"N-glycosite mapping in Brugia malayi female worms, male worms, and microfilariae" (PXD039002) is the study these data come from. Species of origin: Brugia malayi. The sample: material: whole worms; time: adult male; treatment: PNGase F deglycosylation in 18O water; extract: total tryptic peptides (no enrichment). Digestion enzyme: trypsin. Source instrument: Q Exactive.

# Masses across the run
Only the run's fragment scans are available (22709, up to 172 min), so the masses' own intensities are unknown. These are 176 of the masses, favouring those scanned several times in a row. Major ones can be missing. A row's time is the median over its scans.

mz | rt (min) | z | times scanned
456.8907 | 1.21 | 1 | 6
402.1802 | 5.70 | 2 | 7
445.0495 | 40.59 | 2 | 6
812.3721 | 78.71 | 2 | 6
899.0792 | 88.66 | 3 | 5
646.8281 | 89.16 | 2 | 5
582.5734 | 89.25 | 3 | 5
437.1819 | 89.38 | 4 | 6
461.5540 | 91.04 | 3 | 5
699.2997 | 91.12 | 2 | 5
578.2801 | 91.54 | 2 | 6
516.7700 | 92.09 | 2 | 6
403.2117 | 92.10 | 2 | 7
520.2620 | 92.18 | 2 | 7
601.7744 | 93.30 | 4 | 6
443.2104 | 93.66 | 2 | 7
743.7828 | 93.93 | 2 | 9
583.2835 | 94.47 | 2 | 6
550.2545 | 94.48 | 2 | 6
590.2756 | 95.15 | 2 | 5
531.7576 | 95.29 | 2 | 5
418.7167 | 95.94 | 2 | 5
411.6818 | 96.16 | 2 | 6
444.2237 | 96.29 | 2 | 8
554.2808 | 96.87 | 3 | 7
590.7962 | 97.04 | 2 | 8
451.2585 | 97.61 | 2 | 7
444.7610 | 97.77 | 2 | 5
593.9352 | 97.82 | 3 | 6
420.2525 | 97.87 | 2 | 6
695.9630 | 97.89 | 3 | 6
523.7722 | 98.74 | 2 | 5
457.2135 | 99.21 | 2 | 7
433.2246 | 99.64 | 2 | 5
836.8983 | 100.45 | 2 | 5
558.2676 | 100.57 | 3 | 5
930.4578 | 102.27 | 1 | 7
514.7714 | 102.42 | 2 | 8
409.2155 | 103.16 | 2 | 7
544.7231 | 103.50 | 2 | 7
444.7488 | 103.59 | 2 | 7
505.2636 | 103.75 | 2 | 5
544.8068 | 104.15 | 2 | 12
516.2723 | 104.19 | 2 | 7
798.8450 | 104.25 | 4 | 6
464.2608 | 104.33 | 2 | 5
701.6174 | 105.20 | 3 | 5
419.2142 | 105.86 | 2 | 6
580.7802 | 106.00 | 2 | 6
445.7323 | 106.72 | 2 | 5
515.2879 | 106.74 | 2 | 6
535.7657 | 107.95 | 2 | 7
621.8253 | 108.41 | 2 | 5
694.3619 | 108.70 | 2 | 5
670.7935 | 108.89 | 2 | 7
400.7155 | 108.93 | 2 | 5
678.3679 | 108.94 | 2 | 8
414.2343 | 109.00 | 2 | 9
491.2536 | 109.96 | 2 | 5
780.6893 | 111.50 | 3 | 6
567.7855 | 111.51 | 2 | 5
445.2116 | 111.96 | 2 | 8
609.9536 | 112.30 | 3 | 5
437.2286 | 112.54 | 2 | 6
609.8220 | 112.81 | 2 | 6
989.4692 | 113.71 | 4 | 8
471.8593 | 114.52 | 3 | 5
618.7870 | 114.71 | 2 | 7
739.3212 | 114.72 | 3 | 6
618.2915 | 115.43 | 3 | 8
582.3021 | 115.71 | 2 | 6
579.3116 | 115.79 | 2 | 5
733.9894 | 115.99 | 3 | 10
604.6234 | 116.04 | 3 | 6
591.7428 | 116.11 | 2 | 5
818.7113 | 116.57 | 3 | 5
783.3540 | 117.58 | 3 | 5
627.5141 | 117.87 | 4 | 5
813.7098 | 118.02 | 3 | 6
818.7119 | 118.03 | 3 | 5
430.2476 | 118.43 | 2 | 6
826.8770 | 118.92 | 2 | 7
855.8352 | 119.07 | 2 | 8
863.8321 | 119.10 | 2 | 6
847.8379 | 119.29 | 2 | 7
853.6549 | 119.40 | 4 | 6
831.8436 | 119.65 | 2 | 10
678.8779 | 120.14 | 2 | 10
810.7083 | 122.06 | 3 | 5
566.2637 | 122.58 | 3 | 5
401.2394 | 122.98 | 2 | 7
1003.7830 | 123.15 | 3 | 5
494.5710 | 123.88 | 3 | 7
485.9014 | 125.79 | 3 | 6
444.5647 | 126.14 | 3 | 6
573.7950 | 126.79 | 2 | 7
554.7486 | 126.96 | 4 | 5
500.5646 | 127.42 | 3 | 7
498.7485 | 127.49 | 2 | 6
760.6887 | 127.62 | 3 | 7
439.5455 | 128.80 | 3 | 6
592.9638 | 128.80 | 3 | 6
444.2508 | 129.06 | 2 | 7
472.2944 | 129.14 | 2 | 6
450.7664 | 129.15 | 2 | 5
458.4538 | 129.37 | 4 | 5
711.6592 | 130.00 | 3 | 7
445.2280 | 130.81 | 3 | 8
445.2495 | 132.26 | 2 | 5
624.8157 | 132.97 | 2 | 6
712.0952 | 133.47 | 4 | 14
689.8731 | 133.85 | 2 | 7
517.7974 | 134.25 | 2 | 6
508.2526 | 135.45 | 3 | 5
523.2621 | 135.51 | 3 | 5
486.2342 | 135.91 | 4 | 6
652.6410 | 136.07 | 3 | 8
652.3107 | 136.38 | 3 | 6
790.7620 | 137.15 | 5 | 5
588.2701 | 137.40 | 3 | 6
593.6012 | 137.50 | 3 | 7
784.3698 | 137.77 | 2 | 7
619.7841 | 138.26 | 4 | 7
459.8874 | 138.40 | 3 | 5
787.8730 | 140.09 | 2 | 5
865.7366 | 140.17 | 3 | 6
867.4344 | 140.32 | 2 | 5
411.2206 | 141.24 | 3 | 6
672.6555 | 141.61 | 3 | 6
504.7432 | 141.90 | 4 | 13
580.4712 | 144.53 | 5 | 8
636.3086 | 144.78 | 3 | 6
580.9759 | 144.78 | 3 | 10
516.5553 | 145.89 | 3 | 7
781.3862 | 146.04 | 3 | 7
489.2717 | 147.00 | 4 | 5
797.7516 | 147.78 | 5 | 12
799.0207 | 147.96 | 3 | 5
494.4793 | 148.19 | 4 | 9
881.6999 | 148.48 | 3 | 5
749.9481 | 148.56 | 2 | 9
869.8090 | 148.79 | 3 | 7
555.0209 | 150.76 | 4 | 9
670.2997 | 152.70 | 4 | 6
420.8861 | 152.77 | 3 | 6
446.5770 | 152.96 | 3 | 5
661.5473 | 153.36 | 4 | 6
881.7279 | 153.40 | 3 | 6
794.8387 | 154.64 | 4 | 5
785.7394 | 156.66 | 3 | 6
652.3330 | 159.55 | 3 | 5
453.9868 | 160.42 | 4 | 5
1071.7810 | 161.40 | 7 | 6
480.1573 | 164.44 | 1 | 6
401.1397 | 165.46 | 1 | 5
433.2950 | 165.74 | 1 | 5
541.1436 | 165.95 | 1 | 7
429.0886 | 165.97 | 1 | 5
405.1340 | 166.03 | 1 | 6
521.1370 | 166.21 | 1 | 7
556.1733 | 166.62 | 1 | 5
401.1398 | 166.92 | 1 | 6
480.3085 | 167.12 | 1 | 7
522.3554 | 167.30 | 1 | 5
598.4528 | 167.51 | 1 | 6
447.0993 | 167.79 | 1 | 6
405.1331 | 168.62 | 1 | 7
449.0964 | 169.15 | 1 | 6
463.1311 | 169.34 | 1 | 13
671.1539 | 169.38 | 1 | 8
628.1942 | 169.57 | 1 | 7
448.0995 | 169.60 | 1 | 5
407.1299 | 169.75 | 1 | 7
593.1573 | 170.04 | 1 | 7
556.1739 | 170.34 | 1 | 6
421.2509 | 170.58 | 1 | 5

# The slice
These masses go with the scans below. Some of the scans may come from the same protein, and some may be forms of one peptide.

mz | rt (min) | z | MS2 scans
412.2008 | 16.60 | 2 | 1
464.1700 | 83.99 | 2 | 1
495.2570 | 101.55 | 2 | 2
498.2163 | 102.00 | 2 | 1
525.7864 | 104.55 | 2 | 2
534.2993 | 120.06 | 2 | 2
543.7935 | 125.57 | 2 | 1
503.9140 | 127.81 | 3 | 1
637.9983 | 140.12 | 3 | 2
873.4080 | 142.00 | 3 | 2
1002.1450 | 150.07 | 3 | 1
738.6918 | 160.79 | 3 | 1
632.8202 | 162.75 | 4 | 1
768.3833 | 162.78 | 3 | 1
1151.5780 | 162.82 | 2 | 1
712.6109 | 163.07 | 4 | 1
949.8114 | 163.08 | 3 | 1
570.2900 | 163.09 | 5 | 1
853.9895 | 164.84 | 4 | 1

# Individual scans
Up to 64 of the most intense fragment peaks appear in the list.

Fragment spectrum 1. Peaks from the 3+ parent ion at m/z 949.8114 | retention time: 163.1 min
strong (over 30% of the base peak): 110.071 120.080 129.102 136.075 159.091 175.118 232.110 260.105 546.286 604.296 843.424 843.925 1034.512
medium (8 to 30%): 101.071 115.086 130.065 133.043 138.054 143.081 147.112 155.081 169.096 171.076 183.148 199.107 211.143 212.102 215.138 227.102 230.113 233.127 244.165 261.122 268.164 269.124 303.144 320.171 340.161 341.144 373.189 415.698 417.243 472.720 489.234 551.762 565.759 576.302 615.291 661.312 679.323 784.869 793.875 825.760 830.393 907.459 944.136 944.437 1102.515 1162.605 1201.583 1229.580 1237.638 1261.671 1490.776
Peaks accounted for: 175.118 (y1), 417.243 (y3), 546.286 (y4), 661.312 (y5), 1034.512 (y8), 1162.605 (y9), 1261.671 (y10), 1490.776 (y13), 843.424 (y21 3+), 320.171 (b2), 604.296 (b4), 830.393 (b6), 415.698 (b6 2+), 944.437 (b7), 472.720 (b7 2+), 565.759 (b8 2+), 1229.580 (b9), 615.291 (b9 2+), 679.323 (b10 2+), 793.875 (b13 2+), 907.459 (b15 2+), 303.144 (b2-NH3), 784.869 (b13-H2O 2+), 576.302 (a4), 1201.583 (a9), 944.136 (prec-NH3 3+), 199.107 (int PE-CO), 212.102 (int GTA-H2O), 227.102 (int PE), 230.113 (int GTA), 233.127 (int PY-CO), 261.122 (int PY), 341.144 (int PEN), 489.234 (int PYID), 101.071 (immonium Q), 110.071 (immonium H), 120.080 (immonium F), 136.075 (immonium Y), 159.091 (immonium W)
Matches:
- YRFHPENWVQGTAVKPYIDELER - 0.99
Protein: Cuticular glutathione peroxidase (P67877)

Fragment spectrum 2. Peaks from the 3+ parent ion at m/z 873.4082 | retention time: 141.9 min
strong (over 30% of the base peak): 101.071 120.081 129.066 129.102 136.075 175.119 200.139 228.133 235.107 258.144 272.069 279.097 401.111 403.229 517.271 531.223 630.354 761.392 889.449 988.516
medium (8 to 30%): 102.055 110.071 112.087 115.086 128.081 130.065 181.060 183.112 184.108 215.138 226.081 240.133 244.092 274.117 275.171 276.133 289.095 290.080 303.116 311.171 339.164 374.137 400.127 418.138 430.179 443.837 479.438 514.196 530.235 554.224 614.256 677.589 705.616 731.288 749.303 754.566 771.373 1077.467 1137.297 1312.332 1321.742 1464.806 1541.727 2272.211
Peaks accounted for: 275.171 (y2), 403.229 (y4), 517.271 (y5), 630.354 (y6), 761.392 (y7), 889.449 (y8), 988.516 (y9), 1541.727 (y13), 771.373 (y13 2+), 289.095 (b2), 418.138 (b3), 531.223 (b4), 129.102 (y1-H2O), 258.144 (y2-NH3), 272.069 (b2-NH3), 400.127 (b3-H2O), 401.111 (b3-NH3), 514.196 (b4-NH3), 614.256 (b5-H2O), 101.071 (a1), 129.066 (int GA), 200.139 (int QV-CO), 215.138 (int IT), 228.133 (int QV), 244.092 (int N(deam)Q), 276.133 (int FQ), 279.097 (int YD), 290.080 (int C(cam)E), 554.224 (int YDFQ), 102.055 (immonium E), 120.081 (immonium F), 136.075 (immonium Y)
Matches:
- QC(cam)EITN(deam)QTVYDFQVQMLNGAQK selected as M+2 - 0.70
- QC(cam)EITNQ(deam)TVYDFQVQMLNGAQK selected as M+2 - 0.20
Protein: Cuticular glutathione peroxidase (P67877)

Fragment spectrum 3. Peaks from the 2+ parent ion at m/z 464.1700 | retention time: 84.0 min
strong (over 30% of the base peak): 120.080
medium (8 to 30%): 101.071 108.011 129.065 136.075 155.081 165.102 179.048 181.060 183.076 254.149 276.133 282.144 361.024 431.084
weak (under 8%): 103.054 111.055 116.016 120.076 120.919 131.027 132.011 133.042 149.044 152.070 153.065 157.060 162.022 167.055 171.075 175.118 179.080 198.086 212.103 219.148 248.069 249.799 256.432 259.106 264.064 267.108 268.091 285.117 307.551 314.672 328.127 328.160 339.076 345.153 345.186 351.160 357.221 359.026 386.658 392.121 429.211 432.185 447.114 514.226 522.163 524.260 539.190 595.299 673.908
Peaks accounted for: none made
Matches: not identified

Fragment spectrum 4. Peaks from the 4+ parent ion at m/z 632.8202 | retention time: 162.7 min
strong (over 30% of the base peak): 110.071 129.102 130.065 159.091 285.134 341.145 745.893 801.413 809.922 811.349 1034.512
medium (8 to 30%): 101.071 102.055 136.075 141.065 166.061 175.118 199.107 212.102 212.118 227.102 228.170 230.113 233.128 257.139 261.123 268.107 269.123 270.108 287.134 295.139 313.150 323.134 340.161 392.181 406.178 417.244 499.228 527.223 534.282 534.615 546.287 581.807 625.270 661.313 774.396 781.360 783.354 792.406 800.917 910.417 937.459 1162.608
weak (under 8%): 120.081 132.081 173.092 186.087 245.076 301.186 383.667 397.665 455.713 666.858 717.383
Against scan 1, the neutral mass is about 319.16 Da lighter. Shared peaks include scan 1's y1, y3, y4, y5, y8 and y9. Moved by the same mass, divided by the ion's charge: that scan's b4 to 285.134 (b2 here), b7 to 625.270 (b5 here), b8 2+ to 406.178 (b6 2+ here), b9 to 910.417 (b7 here), b9 2+ to 455.713 (b7 2+ here).
Peaks accounted for: 175.118 (y1), 417.244 (y3), 546.287 (y4), 661.313 (y5), 774.396 (y6), 937.459 (y7), 1034.512 (y8), 1162.608 (y9), 581.807 (y9 2+), 666.858 (y11 2+), 717.383 (y12 2+), 745.893 (y13 2+), 809.922 (y14 2+), 285.134 (b2), 625.270 (b5), 811.349 (b6), 406.178 (b6 2+), 910.417 (b7), 455.713 (b7 2+), 287.134 (y2-NH3), 800.917 (y14-H2O 2+), 801.413 (y14-NH3 2+), 397.665 (b6-NH3 2+), 257.139 (a2), 783.354 (a6), 173.092 (int TA), 186.087 (int QG), 199.107 (int PE-CO), 212.102 (int GTA-H2O), 227.102 (int PE), 228.170 (int VK), 230.113 (int GTA), 233.128 (int PY-CO), 245.076 (int DE), 261.123 (int PY), 323.134 (int PEN-H2O), 341.145 (int PEN), 392.181 (int YID), 527.223 (int PENW), 101.071 (immonium Q), 102.055 (immonium E), 110.071 (immonium H), 120.081 (immonium F), 136.075 (immonium Y), 159.091 (immonium W)
Matches:
- FHPENWVQGTAVKPYIDELER - 0.99
Protein: Cuticular glutathione peroxidase (P67877)

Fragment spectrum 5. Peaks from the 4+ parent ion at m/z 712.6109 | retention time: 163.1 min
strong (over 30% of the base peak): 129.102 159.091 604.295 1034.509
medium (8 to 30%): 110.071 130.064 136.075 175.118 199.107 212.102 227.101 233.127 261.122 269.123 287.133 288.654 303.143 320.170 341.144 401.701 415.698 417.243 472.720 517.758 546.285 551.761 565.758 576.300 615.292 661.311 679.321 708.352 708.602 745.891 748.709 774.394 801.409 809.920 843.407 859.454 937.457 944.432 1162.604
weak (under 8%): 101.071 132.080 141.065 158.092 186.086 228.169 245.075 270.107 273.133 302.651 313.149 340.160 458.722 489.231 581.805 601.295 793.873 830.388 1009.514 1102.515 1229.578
Same neutral mass as scan 1, at another charge and at about the same time. The peaks in common include scan 1's b10 2+, b13 2+, y1, y3, y4, y5, y8 and y9.
Peaks accounted for: 175.118 (y1), 417.243 (y3), 546.285 (y4), 661.311 (y5), 774.394 (y6), 937.457 (y7), 1034.509 (y8), 517.758 (y8 2+), 1162.604 (y9), 581.805 (y9 2+), 745.891 (y13 2+), 809.920 (y14 2+), 859.454 (y15 2+), 1009.514 (y17 2+), 748.709 (y19 3+), 320.170 (b2), 604.295 (b4), 302.651 (b4 2+), 830.388 (b6), 415.698 (b6 2+), 944.432 (b7), 472.720 (b7 2+), 565.758 (b8 2+), 1229.578 (b9), 615.292 (b9 2+), 679.321 (b10 2+), 793.873 (b13 2+), 843.407 (b14 2+), 158.092 (y1-NH3), 287.133 (y2-NH3), 801.409 (y14-NH3 2+), 303.143 (b2-NH3), 576.300 (a4), 708.352 (prec-NH3 4+), 186.086 (int QG), 199.107 (int PE-CO), 227.101 (int PE), 228.169 (int VK), 233.127 (int PY-CO), 245.075 (int DE), 261.122 (int PY), 341.144 (int PEN), 489.231 (int PYID), 101.071 (immonium Q), 110.071 (immonium H), 136.075 (immonium Y), 159.091 (immonium W), 708.602 (prec-NH3 4+ 13C)
Matches:
- YRFHPENWVQGTAVKPYIDELER - 0.99
Protein: Cuticular glutathione peroxidase (P67877)

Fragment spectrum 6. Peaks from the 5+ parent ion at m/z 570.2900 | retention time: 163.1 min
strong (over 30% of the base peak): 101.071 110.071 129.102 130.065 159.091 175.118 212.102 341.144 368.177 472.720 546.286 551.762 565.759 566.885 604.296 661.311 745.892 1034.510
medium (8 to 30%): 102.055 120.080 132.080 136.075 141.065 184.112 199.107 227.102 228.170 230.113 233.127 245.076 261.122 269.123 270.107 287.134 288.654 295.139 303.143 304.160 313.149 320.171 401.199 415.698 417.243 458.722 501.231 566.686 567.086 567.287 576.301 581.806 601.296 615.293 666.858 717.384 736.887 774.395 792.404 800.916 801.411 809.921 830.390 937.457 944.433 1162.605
The same neutral mass as scan 5, in a different charge state and at about the same time. Shared peaks include scan 5's y5, y6, y7, y8, y9, y9 2+, y13 2+ and y14 2+.
Peaks accounted for: 175.118 (y1), 304.160 (y2), 417.243 (y3), 546.286 (y4), 661.311 (y5), 774.395 (y6), 937.457 (y7), 1034.510 (y8), 1162.605 (y9), 581.806 (y9 2+), 666.858 (y11 2+), 717.384 (y12 2+), 745.892 (y13 2+), 809.921 (y14 2+), 320.171 (b2), 604.296 (b4), 830.390 (b6), 415.698 (b6 2+), 944.433 (b7), 472.720 (b7 2+), 565.759 (b8 2+), 615.293 (b9 2+), 287.134 (y2-NH3), 736.887 (y13-H2O 2+), 800.916 (y14-H2O 2+), 801.411 (y14-NH3 2+), 303.143 (b2-NH3), 576.301 (a4), 566.686 (prec-H2O 5+), 566.885 (prec-NH3 5+), 199.107 (int PE-CO), 212.102 (int GTA-H2O), 227.102 (int PE), 228.170 (int VK), 230.113 (int GTA), 233.127 (int PY-CO), 245.076 (int DE), 261.122 (int PY), 341.144 (int PEN), 101.071 (immonium Q), 102.055 (immonium E), 110.071 (immonium H), 120.080 (immonium F), 136.075 (immonium Y), 159.091 (immonium W), 567.086 (prec-NH3 5+ 13C), 567.287 (prec-NH3 5+ 13C2)
Matches:
- YRFHPENWVQGTAVKPYIDELER - 0.99
Protein: Cuticular glutathione peroxidase (P67877)

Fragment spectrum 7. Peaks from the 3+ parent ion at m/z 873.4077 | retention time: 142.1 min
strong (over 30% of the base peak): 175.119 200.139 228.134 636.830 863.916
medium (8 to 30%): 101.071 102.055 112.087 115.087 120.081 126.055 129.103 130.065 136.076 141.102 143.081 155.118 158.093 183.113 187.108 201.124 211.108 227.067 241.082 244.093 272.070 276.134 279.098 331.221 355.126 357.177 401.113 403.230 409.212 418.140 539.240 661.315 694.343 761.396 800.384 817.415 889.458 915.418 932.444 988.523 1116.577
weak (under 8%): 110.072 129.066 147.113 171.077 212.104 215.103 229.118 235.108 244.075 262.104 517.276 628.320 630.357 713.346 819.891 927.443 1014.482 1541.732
Peaks accounted for: 147.113 (y1), 403.230 (y4), 517.276 (y5), 630.357 (y6), 761.396 (y7), 889.458 (y8), 988.523 (y9), 1116.577 (y10), 1541.732 (y13), 418.140 (b3), 129.103 (y1-H2O), 272.070 (b2-NH3), 401.113 (b3-NH3), 101.071 (a1), 102.055 (immonium E), 120.081 (immonium F), 136.076 (immonium Y)
Matches:
- QC(cam)EITN(deam)QTVYDFQVQMLNGAQK selected as M+2 - 0.70
- QC(cam)EITNQ(deam)TVYDFQVQMLNGAQK selected as M+2 - 0.15
- another sequence or form - 0.15
Protein: Cuticular glutathione peroxidase (P67877)

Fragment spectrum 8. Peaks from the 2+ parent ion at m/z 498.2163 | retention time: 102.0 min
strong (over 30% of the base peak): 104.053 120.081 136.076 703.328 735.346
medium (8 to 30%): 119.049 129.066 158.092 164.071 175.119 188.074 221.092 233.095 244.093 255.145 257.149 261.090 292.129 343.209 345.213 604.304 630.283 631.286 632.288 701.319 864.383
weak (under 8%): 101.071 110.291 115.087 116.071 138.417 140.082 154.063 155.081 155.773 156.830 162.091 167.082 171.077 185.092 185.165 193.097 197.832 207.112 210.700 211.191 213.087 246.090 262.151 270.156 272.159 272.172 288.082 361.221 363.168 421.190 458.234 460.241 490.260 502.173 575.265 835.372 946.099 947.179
Peaks accounted for: 175.119 (y1), 262.151 (y2), 361.221 (y3), 490.260 (y4), 604.304 (y5), 735.346 (y6), 864.383 (y7), 261.090 (b2), 158.092 (y1-NH3), 343.209 (y3-H2O), 233.095 (a2), 104.053 (immonium M)
Matches:
- MEMNEVSR - 0.99
Protein: Major intrinsic protein (Bma-aqp-3, A0A4E9F0Z6)

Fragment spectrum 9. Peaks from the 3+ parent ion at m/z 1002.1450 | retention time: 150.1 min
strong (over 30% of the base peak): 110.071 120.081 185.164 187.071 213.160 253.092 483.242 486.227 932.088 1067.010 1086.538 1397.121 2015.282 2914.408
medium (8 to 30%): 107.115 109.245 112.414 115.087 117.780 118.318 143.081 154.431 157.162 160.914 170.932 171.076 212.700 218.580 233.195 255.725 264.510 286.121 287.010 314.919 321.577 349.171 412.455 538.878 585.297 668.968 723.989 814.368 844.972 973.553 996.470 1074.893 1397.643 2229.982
Peaks accounted for: 349.171 (y3), 486.227 (y4), 585.297 (y5), 1086.538 (y10), 1067.010 (y20 2+), 213.160 (b2), 185.164 (a2), 996.470 (prec-NH3 3+), 286.121 (int PMG), 110.071 (immonium H), 120.081 (immonium F)
Matches:
- VIGEENTEPMGTSVVNNFDSSVLVHDSK - 0.60
- another sequence or form - 0.40
Protein: 3'(2'),5'-bisphosphate nucleotidase 1 (bma-bpnt-1, A0A0J9XXN9), if the peptide is right

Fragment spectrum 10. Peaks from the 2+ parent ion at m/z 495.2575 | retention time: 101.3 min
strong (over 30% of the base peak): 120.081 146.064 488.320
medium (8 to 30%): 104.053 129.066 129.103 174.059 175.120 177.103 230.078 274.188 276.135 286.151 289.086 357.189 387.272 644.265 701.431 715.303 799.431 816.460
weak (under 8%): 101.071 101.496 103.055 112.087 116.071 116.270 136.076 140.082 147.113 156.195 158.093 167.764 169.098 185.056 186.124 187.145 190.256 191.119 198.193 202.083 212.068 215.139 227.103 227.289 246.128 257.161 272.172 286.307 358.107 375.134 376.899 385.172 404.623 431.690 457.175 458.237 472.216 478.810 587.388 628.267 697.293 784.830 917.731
Peaks accounted for: 175.120 (y1), 274.188 (y2), 387.272 (y3), 488.320 (y4), 587.388 (y5), 701.431 (y6), 816.460 (y7), 174.059 (b1), 289.086 (b2), 158.093 (y1-NH3), 257.161 (y2-NH3), 799.431 (y7-NH3), 146.064 (a1), 375.134 (a3), 187.145 (int TI-CO), 202.083 (int DN-CO), 215.139 (int TI), 230.078 (int DN), 104.053 (immonium M), 112.087 (immonium R-NH3)
Matches:
- (ac)-MDNVTIVR - 0.99
Protein: Major intrinsic protein (Bma-aqp-3, A0A4E9F0Z6)

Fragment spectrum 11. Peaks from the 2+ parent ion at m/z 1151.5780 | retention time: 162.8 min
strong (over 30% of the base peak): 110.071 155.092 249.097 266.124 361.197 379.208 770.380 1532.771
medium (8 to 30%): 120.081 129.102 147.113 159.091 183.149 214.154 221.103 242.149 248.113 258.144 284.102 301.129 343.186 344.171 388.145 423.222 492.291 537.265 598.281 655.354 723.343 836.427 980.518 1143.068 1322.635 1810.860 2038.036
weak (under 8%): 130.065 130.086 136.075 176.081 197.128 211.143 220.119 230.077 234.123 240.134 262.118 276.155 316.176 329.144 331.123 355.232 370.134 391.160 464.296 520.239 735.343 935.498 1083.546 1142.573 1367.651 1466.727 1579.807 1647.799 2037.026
Peaks accounted for: 147.113 (y1), 276.155 (y2), 423.222 (y3), 537.265 (y4), 723.343 (y5), 836.427 (y6), 935.498 (y7), 1322.635 (y11), 1532.771 (y13), 1647.799 (y14), 1810.860 (y15), 2037.026 (y17), 266.124 (b2), 379.208 (b3), 492.291 (b4), 655.354 (b5), 770.380 (b6), 980.518 (b8), 1367.651 (b12), 1466.727 (b13), 1579.807 (b14), 129.102 (y1-H2O), 130.086 (y1-NH3), 258.144 (y2-H2O), 520.239 (y4-NH3), 248.113 (b2-H2O), 249.097 (b2-NH3), 361.197 (b3-H2O), 464.296 (a4), 1142.573 (prec-H2O 2+), 1143.068 (prec-NH3 2+), 183.149 (int PI-CO), 211.143 (int PI), 214.154 (int QL-CO), 230.077 (int ND), 234.123 (int NF-CO), 242.149 (int QL), 262.118 (int NF), 301.129 (int WN), 329.144 (int NDV), 331.123 (int TND), 355.232 (int QLI), 388.145 (int GTND), 391.160 (int NFE), 598.281 (int PIGTND), 110.071 (immonium H), 120.081 (immonium F), 136.075 (immonium Y), 159.091 (immonium W), 2038.036 (y17 13C)
Matches:
- HQLIYDPIGTNDVIWNFEK - 0.99
Protein: Cuticular glutathione peroxidase (P67877)

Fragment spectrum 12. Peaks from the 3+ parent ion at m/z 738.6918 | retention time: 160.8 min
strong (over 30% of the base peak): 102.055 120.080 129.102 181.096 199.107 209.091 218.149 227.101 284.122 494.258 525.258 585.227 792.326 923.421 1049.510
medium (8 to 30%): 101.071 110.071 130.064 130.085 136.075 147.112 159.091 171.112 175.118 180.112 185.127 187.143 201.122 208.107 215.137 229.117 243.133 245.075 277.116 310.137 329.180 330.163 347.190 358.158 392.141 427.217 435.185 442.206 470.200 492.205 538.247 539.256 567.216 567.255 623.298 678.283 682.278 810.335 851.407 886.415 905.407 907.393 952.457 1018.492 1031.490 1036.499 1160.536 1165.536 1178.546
Peaks accounted for: 147.112 (y1), 218.149 (y2), 347.190 (y3), 494.258 (y4), 623.298 (y5), 851.407 (y7), 952.457 (y8), 1049.510 (y9), 525.258 (y9 2+), 1178.546 (y10), 810.335 (b7), 923.421 (b8), 1036.499 (b9), 1165.536 (b10), 129.102 (y1-H2O), 130.085 (y1-NH3), 201.122 (y2-NH3), 329.180 (y3-H2O), 330.163 (y3-NH3), 1031.490 (y9-H2O), 1160.536 (y10-H2O), 208.107 (b2-H2O), 209.091 (b2-NH3), 435.185 (b4-NH3), 492.205 (b5-NH3), 678.283 (b6-NH3), 792.326 (b7-H2O), 905.407 (b8-H2O), 1018.492 (b9-H2O), 101.071 (a1), 171.112 (int PT-CO), 181.096 (int PT-H2O), 187.143 (int TL-CO), 199.107 (int PT), 215.137 (int TL), 227.101 (int PE), 229.117 (int DL), 243.133 (int IE), 245.075 (int DE), 277.116 (int EF), 284.122 (int PEG), 358.158 (int LDE), 392.141 (int DEF), 427.217 (int PTLD), 470.200 (int PEGW), 567.255 (int PPEGW), 585.227 (int PEGWD), 682.278 (int PPEGWD), 102.055 (immonium E), 120.080 (immonium F), 159.091 (immonium W)
Matches:
- QPPEGWDLIEPTLDEFEAK - 0.99
Protein: Protein BUD31 homolog (bma-bud-31, A0A0J9Y5X8)

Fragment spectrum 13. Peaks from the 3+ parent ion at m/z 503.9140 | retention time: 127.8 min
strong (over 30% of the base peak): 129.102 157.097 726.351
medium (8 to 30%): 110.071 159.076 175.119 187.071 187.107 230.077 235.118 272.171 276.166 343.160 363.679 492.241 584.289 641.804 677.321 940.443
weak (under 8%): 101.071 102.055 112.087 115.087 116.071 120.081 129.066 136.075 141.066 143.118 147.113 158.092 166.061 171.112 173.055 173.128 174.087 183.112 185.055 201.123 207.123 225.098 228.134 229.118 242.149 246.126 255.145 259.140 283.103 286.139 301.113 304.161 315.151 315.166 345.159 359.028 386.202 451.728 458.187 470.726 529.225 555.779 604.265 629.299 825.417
Peaks accounted for: 175.119 (y1), 276.166 (y2), 492.241 (y4), 629.299 (y5), 315.151 (y5 2+), 726.351 (y6), 363.679 (y6 2+), 825.417 (y7), 940.443 (y8), 470.726 (y8 2+), 555.779 (y10 2+), 584.289 (y11 2+), 641.804 (y12 2+), 677.321 (y13 2+), 157.097 (b2), 228.134 (b3), 343.160 (b4), 158.092 (y1-NH3), 259.140 (y2-NH3), 129.102 (a2), 315.166 (a4), 143.118 (int VA-CO), 159.076 (int AD-CO), 171.112 (int VA), 173.055 (int DG), 187.071 (int AD), 201.123 (int ID-CO), 207.123 (int PH-CO), 225.098 (int HS), 229.118 (int ID), 230.077 (int DGG), 235.118 (int PH), 286.139 (int VAD), 301.113 (int ADGG), 102.055 (immonium E), 110.071 (immonium H), 112.087 (immonium R-NH3)
Matches:
- GVADGGIDVPHSETR - 0.99
Protein: Large ribosomal subunit protein uL18 (bma-rpl-5, A0A0I9N4S6)

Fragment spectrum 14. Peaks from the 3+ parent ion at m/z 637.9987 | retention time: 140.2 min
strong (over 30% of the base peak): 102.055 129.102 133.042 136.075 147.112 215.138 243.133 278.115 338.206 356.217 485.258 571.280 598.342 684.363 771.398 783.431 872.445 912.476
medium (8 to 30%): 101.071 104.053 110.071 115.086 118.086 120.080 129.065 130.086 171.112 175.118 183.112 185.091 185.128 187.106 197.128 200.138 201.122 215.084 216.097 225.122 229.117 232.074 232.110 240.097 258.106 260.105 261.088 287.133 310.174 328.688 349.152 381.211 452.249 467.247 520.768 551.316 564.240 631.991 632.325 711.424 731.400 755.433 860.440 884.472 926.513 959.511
Peaks accounted for: 147.112 (y1), 310.174 (y2), 381.211 (y3), 452.249 (y4), 551.316 (y5), 771.398 (y7), 872.445 (y8), 171.112 (b2), 571.280 (b5), 684.363 (b6), 783.431 (b7), 912.476 (b8), 520.768 (b9 2+), 129.102 (y1-H2O), 130.086 (y1-NH3), 755.433 (a7), 631.991 (prec-H2O 3+), 632.325 (prec-NH3 3+), 287.133 (int QTG), 101.071 (immonium Q), 102.055 (immonium E), 136.075 (immonium Y)
Matches:
- LGREDIVEQTGYVAAYK - 0.99
Protein: Bm2512 (bma-tppp-1, A0A0J9Y5E9)

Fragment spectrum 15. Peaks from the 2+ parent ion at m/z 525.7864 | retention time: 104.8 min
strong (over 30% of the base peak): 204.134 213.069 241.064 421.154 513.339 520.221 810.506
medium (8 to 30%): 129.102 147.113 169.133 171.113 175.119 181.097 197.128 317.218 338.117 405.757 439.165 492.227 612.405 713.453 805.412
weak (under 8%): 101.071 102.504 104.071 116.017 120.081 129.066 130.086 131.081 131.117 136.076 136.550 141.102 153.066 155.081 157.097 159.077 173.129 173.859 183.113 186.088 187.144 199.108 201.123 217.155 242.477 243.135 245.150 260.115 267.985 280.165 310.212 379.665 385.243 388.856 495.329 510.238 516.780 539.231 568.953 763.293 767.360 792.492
Peaks accounted for: 147.113 (y1), 204.134 (y2), 317.218 (y3), 513.339 (y5), 612.405 (y6), 713.453 (y7), 810.506 (y8), 405.757 (y8 2+), 241.064 (b2), 338.117 (b3), 439.165 (b4), 129.102 (y1-H2O), 130.086 (y1-NH3), 792.492 (y8-H2O), 421.154 (b4-H2O), 520.221 (b5-H2O), 116.017 (a1), 213.069 (a2), 516.780 (prec-H2O 2+), 169.133 (int VP-CO), 171.113 (int IG), 173.129 (int TV-CO), 181.097 (int PT-H2O), 183.113 (int TV-H2O), 197.128 (int VP), 199.108 (int PT), 201.123 (int TV), 310.212 (int PVI)
Matches:
- C(pyrocam)PPTVPVIGK - 0.75
- another sequence or form - 0.25
Protein: Cuticular glutathione peroxidase (P67877), if the peptide is right

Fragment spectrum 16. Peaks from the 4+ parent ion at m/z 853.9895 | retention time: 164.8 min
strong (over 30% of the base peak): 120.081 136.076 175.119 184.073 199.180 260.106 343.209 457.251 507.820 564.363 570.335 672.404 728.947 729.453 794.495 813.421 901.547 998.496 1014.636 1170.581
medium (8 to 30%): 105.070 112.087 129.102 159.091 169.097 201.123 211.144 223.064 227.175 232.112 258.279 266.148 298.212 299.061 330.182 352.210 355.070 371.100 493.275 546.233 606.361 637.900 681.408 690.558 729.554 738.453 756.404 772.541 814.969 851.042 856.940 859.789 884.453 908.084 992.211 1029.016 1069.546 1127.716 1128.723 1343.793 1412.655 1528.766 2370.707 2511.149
Peaks accounted for: 175.119 (y1), 343.209 (y3), 457.251 (y4), 570.335 (y5), 756.404 (y7), 813.421 (y8), 884.453 (y9), 998.496 (y10), 1069.546 (y11), 1170.581 (y12), 1528.766 (y15), 856.940 (y17 2+), 211.144 (b2), 606.361 (b6), 901.547 (b9), 1014.636 (b10), 1127.716 (b11), 1412.655 (y14-NH3), 1343.793 (b13-H2O), 169.097 (int PA), 199.180 (int LI-CO), 201.123 (int SI), 227.175 (int LI), 232.112 (int VC(cam)-CO), 260.106 (int VC(cam)), 266.148 (int PPA), 298.212 (int LIA), 493.275 (int PPAVQ), 112.087 (immonium R-NH3), 120.081 (immonium F), 1128.723 (b11 13C)
Matches:
- IPPAVQPVVLIFSIILIAVC(cam)VTANAGGEINPAR - 0.98
Protein: Major intrinsic protein (Bma-aqp-3, A0A4E9F0Z6)

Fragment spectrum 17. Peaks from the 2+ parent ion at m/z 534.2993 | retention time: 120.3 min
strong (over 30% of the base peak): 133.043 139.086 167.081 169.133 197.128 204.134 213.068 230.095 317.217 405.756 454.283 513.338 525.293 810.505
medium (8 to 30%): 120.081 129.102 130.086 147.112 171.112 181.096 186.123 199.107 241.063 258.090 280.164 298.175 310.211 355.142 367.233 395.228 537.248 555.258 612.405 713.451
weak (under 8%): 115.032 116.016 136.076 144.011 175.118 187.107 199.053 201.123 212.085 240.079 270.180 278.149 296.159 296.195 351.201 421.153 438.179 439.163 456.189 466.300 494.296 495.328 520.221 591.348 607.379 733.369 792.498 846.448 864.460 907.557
Peaks accounted for: 147.112 (y1), 204.134 (y2), 317.217 (y3), 513.338 (y5), 612.405 (y6), 713.451 (y7), 810.505 (y8), 405.756 (y8 2+), 907.557 (y9), 454.283 (y9 2+), 258.090 (b2), 355.142 (b3), 456.189 (b4), 555.258 (b5), 864.460 (b8), 129.102 (y1-H2O), 130.086 (y1-NH3), 186.123 (y2-H2O), 187.107 (y2-NH3), 792.498 (y8-H2O), 240.079 (b2-H2O), 438.179 (b4-H2O), 537.248 (b5-H2O), 733.369 (b7-H2O), 846.448 (b8-H2O), 133.043 (a1), 230.095 (a2), 525.293 (prec-H2O 2+), 169.133 (int VP-CO), 171.112 (int IG), 181.096 (int PT-H2O), 197.128 (int VP), 199.107 (int PT), 201.123 (int TV), 270.180 (int VIG), 278.149 (int PPT-H2O), 280.164 (int PTV-H2O), 296.159 (int PPT), 296.195 (int VPV), 298.175 (int PTV), 310.211 (int PVI), 367.233 (int PVIG), 395.228 (int PPTV), 494.296 (int PTVPV), 591.348 (int PPTVPV), 607.379 (int PTVPVI)
Matches:
- C(cam)PPTVPVIGK - 0.99
Protein: Cuticular glutathione peroxidase (P67877)

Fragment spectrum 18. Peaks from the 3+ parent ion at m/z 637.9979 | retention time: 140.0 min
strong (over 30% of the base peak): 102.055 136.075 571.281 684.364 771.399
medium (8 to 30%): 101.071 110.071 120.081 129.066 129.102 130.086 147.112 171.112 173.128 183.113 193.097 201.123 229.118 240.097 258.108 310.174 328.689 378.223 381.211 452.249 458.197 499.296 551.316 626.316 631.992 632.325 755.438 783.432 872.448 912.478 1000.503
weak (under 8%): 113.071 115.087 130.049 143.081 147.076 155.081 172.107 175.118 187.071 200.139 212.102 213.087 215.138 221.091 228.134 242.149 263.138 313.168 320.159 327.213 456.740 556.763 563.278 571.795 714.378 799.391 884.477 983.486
Same precursor as scan 14 and at about the same time. Recurring here: scan 14's b8, y1, y2, y3, y4, y5, y7 and y8.
Peaks accounted for: 147.112 (y1), 310.174 (y2), 381.211 (y3), 452.249 (y4), 551.316 (y5), 714.378 (y6), 771.399 (y7), 872.448 (y8), 1000.503 (y9), 171.112 (b2), 327.213 (b3), 571.281 (b5), 684.364 (b6), 783.432 (b7), 912.478 (b8), 456.740 (b8 2+), 129.102 (y1-H2O), 130.086 (y1-NH3), 147.076 (y2-NH3 2+), 983.486 (y9-NH3), 556.763 (y10-NH3 2+), 755.438 (a7), 884.477 (a8), 631.992 (prec-H2O 3+), 632.325 (prec-NH3 3+), 115.087 (int AA-CO), 143.081 (int AA), 193.097 (int GY-CO), 201.123 (int DI-CO), 221.091 (int GY), 229.118 (int DI), 240.097 (int EQ-H2O), 242.149 (int VAA), 258.108 (int EQ), 263.138 (int YV), 320.159 (int GYV), 458.197 (int GRED), 101.071 (immonium Q), 102.055 (immonium E), 136.075 (immonium Y)
Matches:
- LGREDIVEQTGYVAAYK - 0.99
Protein: Bm2512 (bma-tppp-1, A0A0J9Y5E9)

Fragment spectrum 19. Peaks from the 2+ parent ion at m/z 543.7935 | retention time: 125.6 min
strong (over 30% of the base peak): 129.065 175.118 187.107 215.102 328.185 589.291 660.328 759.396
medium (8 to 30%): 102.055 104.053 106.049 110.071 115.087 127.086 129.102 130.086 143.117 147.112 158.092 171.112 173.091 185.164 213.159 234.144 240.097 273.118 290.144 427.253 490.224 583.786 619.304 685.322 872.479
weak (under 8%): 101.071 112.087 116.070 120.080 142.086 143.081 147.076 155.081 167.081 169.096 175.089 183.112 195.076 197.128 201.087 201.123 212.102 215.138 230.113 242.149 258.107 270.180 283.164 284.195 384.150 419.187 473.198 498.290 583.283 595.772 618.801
Peaks accounted for: 175.118 (y1), 290.144 (y2), 419.187 (y3), 490.224 (y4), 589.291 (y5), 660.328 (y6), 759.396 (y7), 872.479 (y8), 215.102 (b2), 328.185 (b3), 427.253 (b4), 498.290 (b5), 158.092 (y1-NH3), 273.118 (y2-NH3), 473.198 (y4-NH3), 187.107 (a2), 143.117 (int VA-CO), 171.112 (int VA), 173.091 (int AE-CO), 185.164 (int VL-CO), 201.087 (int AE), 213.159 (int VL), 242.149 (int AVA), 270.180 (int VAV), 284.195 (int LVA), 102.055 (immonium E), 112.087 (immonium R-NH3)
Matches:
- DVLVAVAEDR - 0.99
Protein: Bm2512 (bma-tppp-1, A0A0J9Y5E9)

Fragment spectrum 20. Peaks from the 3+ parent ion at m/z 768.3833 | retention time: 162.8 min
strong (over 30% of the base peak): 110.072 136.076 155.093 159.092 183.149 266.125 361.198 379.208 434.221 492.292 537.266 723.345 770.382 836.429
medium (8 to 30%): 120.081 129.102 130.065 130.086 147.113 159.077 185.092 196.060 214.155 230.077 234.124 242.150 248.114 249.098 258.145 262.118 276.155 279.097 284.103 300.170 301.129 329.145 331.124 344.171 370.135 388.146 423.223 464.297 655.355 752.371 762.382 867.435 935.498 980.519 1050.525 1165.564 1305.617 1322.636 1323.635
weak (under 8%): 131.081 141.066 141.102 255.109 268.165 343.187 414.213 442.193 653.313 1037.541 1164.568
Against scan 11, this peptide measures about 0.99 Da heavier. Shared peaks include scan 11's b8, y1, y2, y3, y4, y5, y6 and y7.
Peaks accounted for: 147.113 (y1), 276.155 (y2), 423.223 (y3), 537.266 (y4), 723.345 (y5), 836.429 (y6), 935.498 (y7), 1050.525 (y8), 266.125 (b2), 379.208 (b3), 492.292 (b4), 655.355 (b5), 770.382 (b6), 867.435 (b7), 434.221 (b7 2+), 980.519 (b8), 1037.541 (b9), 129.102 (y1-H2O), 130.086 (y1-NH3), 258.145 (y2-H2O), 1305.617 (y11-H2O), 653.313 (y11-H2O 2+), 248.114 (b2-H2O), 249.098 (b2-NH3), 361.198 (b3-H2O), 752.371 (b6-H2O), 464.297 (a4), 762.382 (prec-H2O 3+), 131.081 (int GT-CO), 141.066 (int GT-H2O), 159.077 (int GT), 214.155 (int QL-CO), 234.124 (int NF-CO), 242.150 (int QL), 262.118 (int NF), 268.165 (int PIG), 279.097 (int YD), 300.170 (int IW), 301.129 (int WN), 414.213 (int IWN), 110.072 (immonium H), 120.081 (immonium F), 136.076 (immonium Y), 159.092 (immonium W)
Matches:
- HQLIYDPIGTN(deam)DVIWNFEK - 0.90
Protein: Cuticular glutathione peroxidase (P67877)

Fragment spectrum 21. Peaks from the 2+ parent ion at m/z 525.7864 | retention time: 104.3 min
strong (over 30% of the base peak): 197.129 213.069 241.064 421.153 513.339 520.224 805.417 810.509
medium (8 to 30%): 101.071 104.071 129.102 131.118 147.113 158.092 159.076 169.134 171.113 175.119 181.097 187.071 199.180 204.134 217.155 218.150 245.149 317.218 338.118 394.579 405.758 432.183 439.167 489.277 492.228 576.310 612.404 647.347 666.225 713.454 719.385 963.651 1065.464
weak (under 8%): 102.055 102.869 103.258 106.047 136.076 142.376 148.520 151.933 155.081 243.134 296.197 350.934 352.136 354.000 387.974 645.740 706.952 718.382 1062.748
Compared with scan 17, the neutral mass is about 17.03 Da lighter. The peaks in common include that scan's y1, y2, y3, y5, y6, y7, y8 and y8 2+. Shifted by that mass: scan 17's b2 to 241.064, b3 to 338.118, b4 to 439.167.
Peaks accounted for: 147.113 (y1), 204.134 (y2), 317.218 (y3), 513.339 (y5), 612.404 (y6), 713.454 (y7), 810.509 (y8), 405.758 (y8 2+), 241.064 (b2), 338.118 (b3), 439.167 (b4), 129.102 (y1-H2O), 421.153 (b4-H2O), 520.224 (b5-H2O), 213.069 (a2), 169.134 (int VP-CO), 171.113 (int IG), 197.129 (int VP), 296.197 (int VPV)
Matches:
- C(pyrocam)PPTVPVIGK - 0.75
- another sequence or form - 0.25
Protein: Cuticular glutathione peroxidase (P67877), if the peptide is right

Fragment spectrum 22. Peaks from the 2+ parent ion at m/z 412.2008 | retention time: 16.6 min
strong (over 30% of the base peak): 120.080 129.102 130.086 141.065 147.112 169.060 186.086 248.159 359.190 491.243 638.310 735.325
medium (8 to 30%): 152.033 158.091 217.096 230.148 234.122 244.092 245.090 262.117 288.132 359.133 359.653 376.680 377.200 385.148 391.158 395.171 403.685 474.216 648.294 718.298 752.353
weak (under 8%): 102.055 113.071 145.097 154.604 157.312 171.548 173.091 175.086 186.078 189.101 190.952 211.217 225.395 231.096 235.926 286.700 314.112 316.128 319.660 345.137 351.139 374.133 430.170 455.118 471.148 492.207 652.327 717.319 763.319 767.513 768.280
Peaks accounted for: 147.112 (y1), 248.159 (y2), 377.200 (y3), 491.243 (y4), 638.310 (y5), 319.660 (y5 2+), 752.353 (y6), 376.680 (y6 2+), 186.086 (b2), 129.102 (y1-H2O), 130.086 (y1-NH3), 230.148 (y2-H2O), 359.190 (y3-H2O), 474.216 (y4-NH3), 735.325 (y6-NH3), 169.060 (b2-NH3), 316.128 (b3-NH3), 430.170 (b4-NH3), 158.091 (a2), 403.685 (prec-NH3 2+), 231.096 (int ET), 234.122 (int NF-CO), 244.092 (int NE), 262.117 (int NF), 345.137 (int NET), 391.158 (int FNE), 492.207 (int FNET), 102.055 (immonium E), 120.080 (immonium F)
Matches:
- ANFNETK - 0.99
Protein: Bm2512 (bma-tppp-1, A0A0J9Y5E9)

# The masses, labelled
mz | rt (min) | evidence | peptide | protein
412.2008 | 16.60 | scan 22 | ANFNETK | bma-tppp-1
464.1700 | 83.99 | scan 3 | no label | -
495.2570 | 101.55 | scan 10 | (ac)-MDNVTIVR | Bma-aqp-3
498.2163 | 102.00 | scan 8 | MEMNEVSR | Bma-aqp-3
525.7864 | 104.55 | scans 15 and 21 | C(pyrocam)PPTVPVIGK (uncertain) | Cuticular glutathione peroxidase (P67877), if the peptide is right
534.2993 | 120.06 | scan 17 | C(cam)PPTVPVIGK | Cuticular glutathione peroxidase (P67877)
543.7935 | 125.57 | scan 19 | DVLVAVAEDR | bma-tppp-1
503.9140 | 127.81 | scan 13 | GVADGGIDVPHSETR | bma-rpl-5
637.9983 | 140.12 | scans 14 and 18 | LGREDIVEQTGYVAAYK | bma-tppp-1
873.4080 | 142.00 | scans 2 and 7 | QC(cam)EITN(deam)QTVYDFQVQMLNGAQK selected as M+2 (uncertain) | Cuticular glutathione peroxidase (P67877)
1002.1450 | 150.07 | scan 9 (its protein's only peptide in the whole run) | VIGEENTEPMGTSVVNNFDSSVLVHDSK (uncertain) | bma-bpnt-1, if the peptide is right (rests on one peptide)
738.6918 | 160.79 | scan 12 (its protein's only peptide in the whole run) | QPPEGWDLIEPTLDEFEAK | bma-bud-31 (rests on one peptide)
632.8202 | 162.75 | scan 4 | FHPENWVQGTAVKPYIDELER | Cuticular glutathione peroxidase (P67877)
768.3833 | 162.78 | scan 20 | HQLIYDPIGTN(deam)DVIWNFEK | Cuticular glutathione peroxidase (P67877)
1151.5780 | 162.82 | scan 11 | HQLIYDPIGTNDVIWNFEK | Cuticular glutathione peroxidase (P67877)
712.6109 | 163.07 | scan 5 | YRFHPENWVQGTAVKPYIDELER | Cuticular glutathione peroxidase (P67877)
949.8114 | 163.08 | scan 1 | YRFHPENWVQGTAVKPYIDELER | Cuticular glutathione peroxidase (P67877)
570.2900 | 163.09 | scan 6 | YRFHPENWVQGTAVKPYIDELER | Cuticular glutathione peroxidase (P67877)
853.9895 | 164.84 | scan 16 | IPPAVQPVVLIFSIILIAVC(cam)VTANAGGEINPAR | Bma-aqp-3

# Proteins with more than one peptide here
- Scans 1, 2, 4, 5, 6, 7, 11, 17 and 20: 5 peptides of Cuticular glutathione peroxidase (P67877). These scans cover residues 34-55, 159-168, 170-188 and 199-221 of its 223 residues. Scans 15 and 21 may belong here too.
- Scans 8, 10 and 16: 3 peptides of Major intrinsic protein (Bma-aqp-3, A0A4E9F0Z6). These scans cover residues 1-8, 179-211 and 276-283 of its 295 residues.
- Scans 14, 18, 19 and 22: 3 peptides of Bm2512 (bma-tppp-1, A0A0J9Y5E9). These scans cover residues 83-99 and 165-181 of its 194 residues.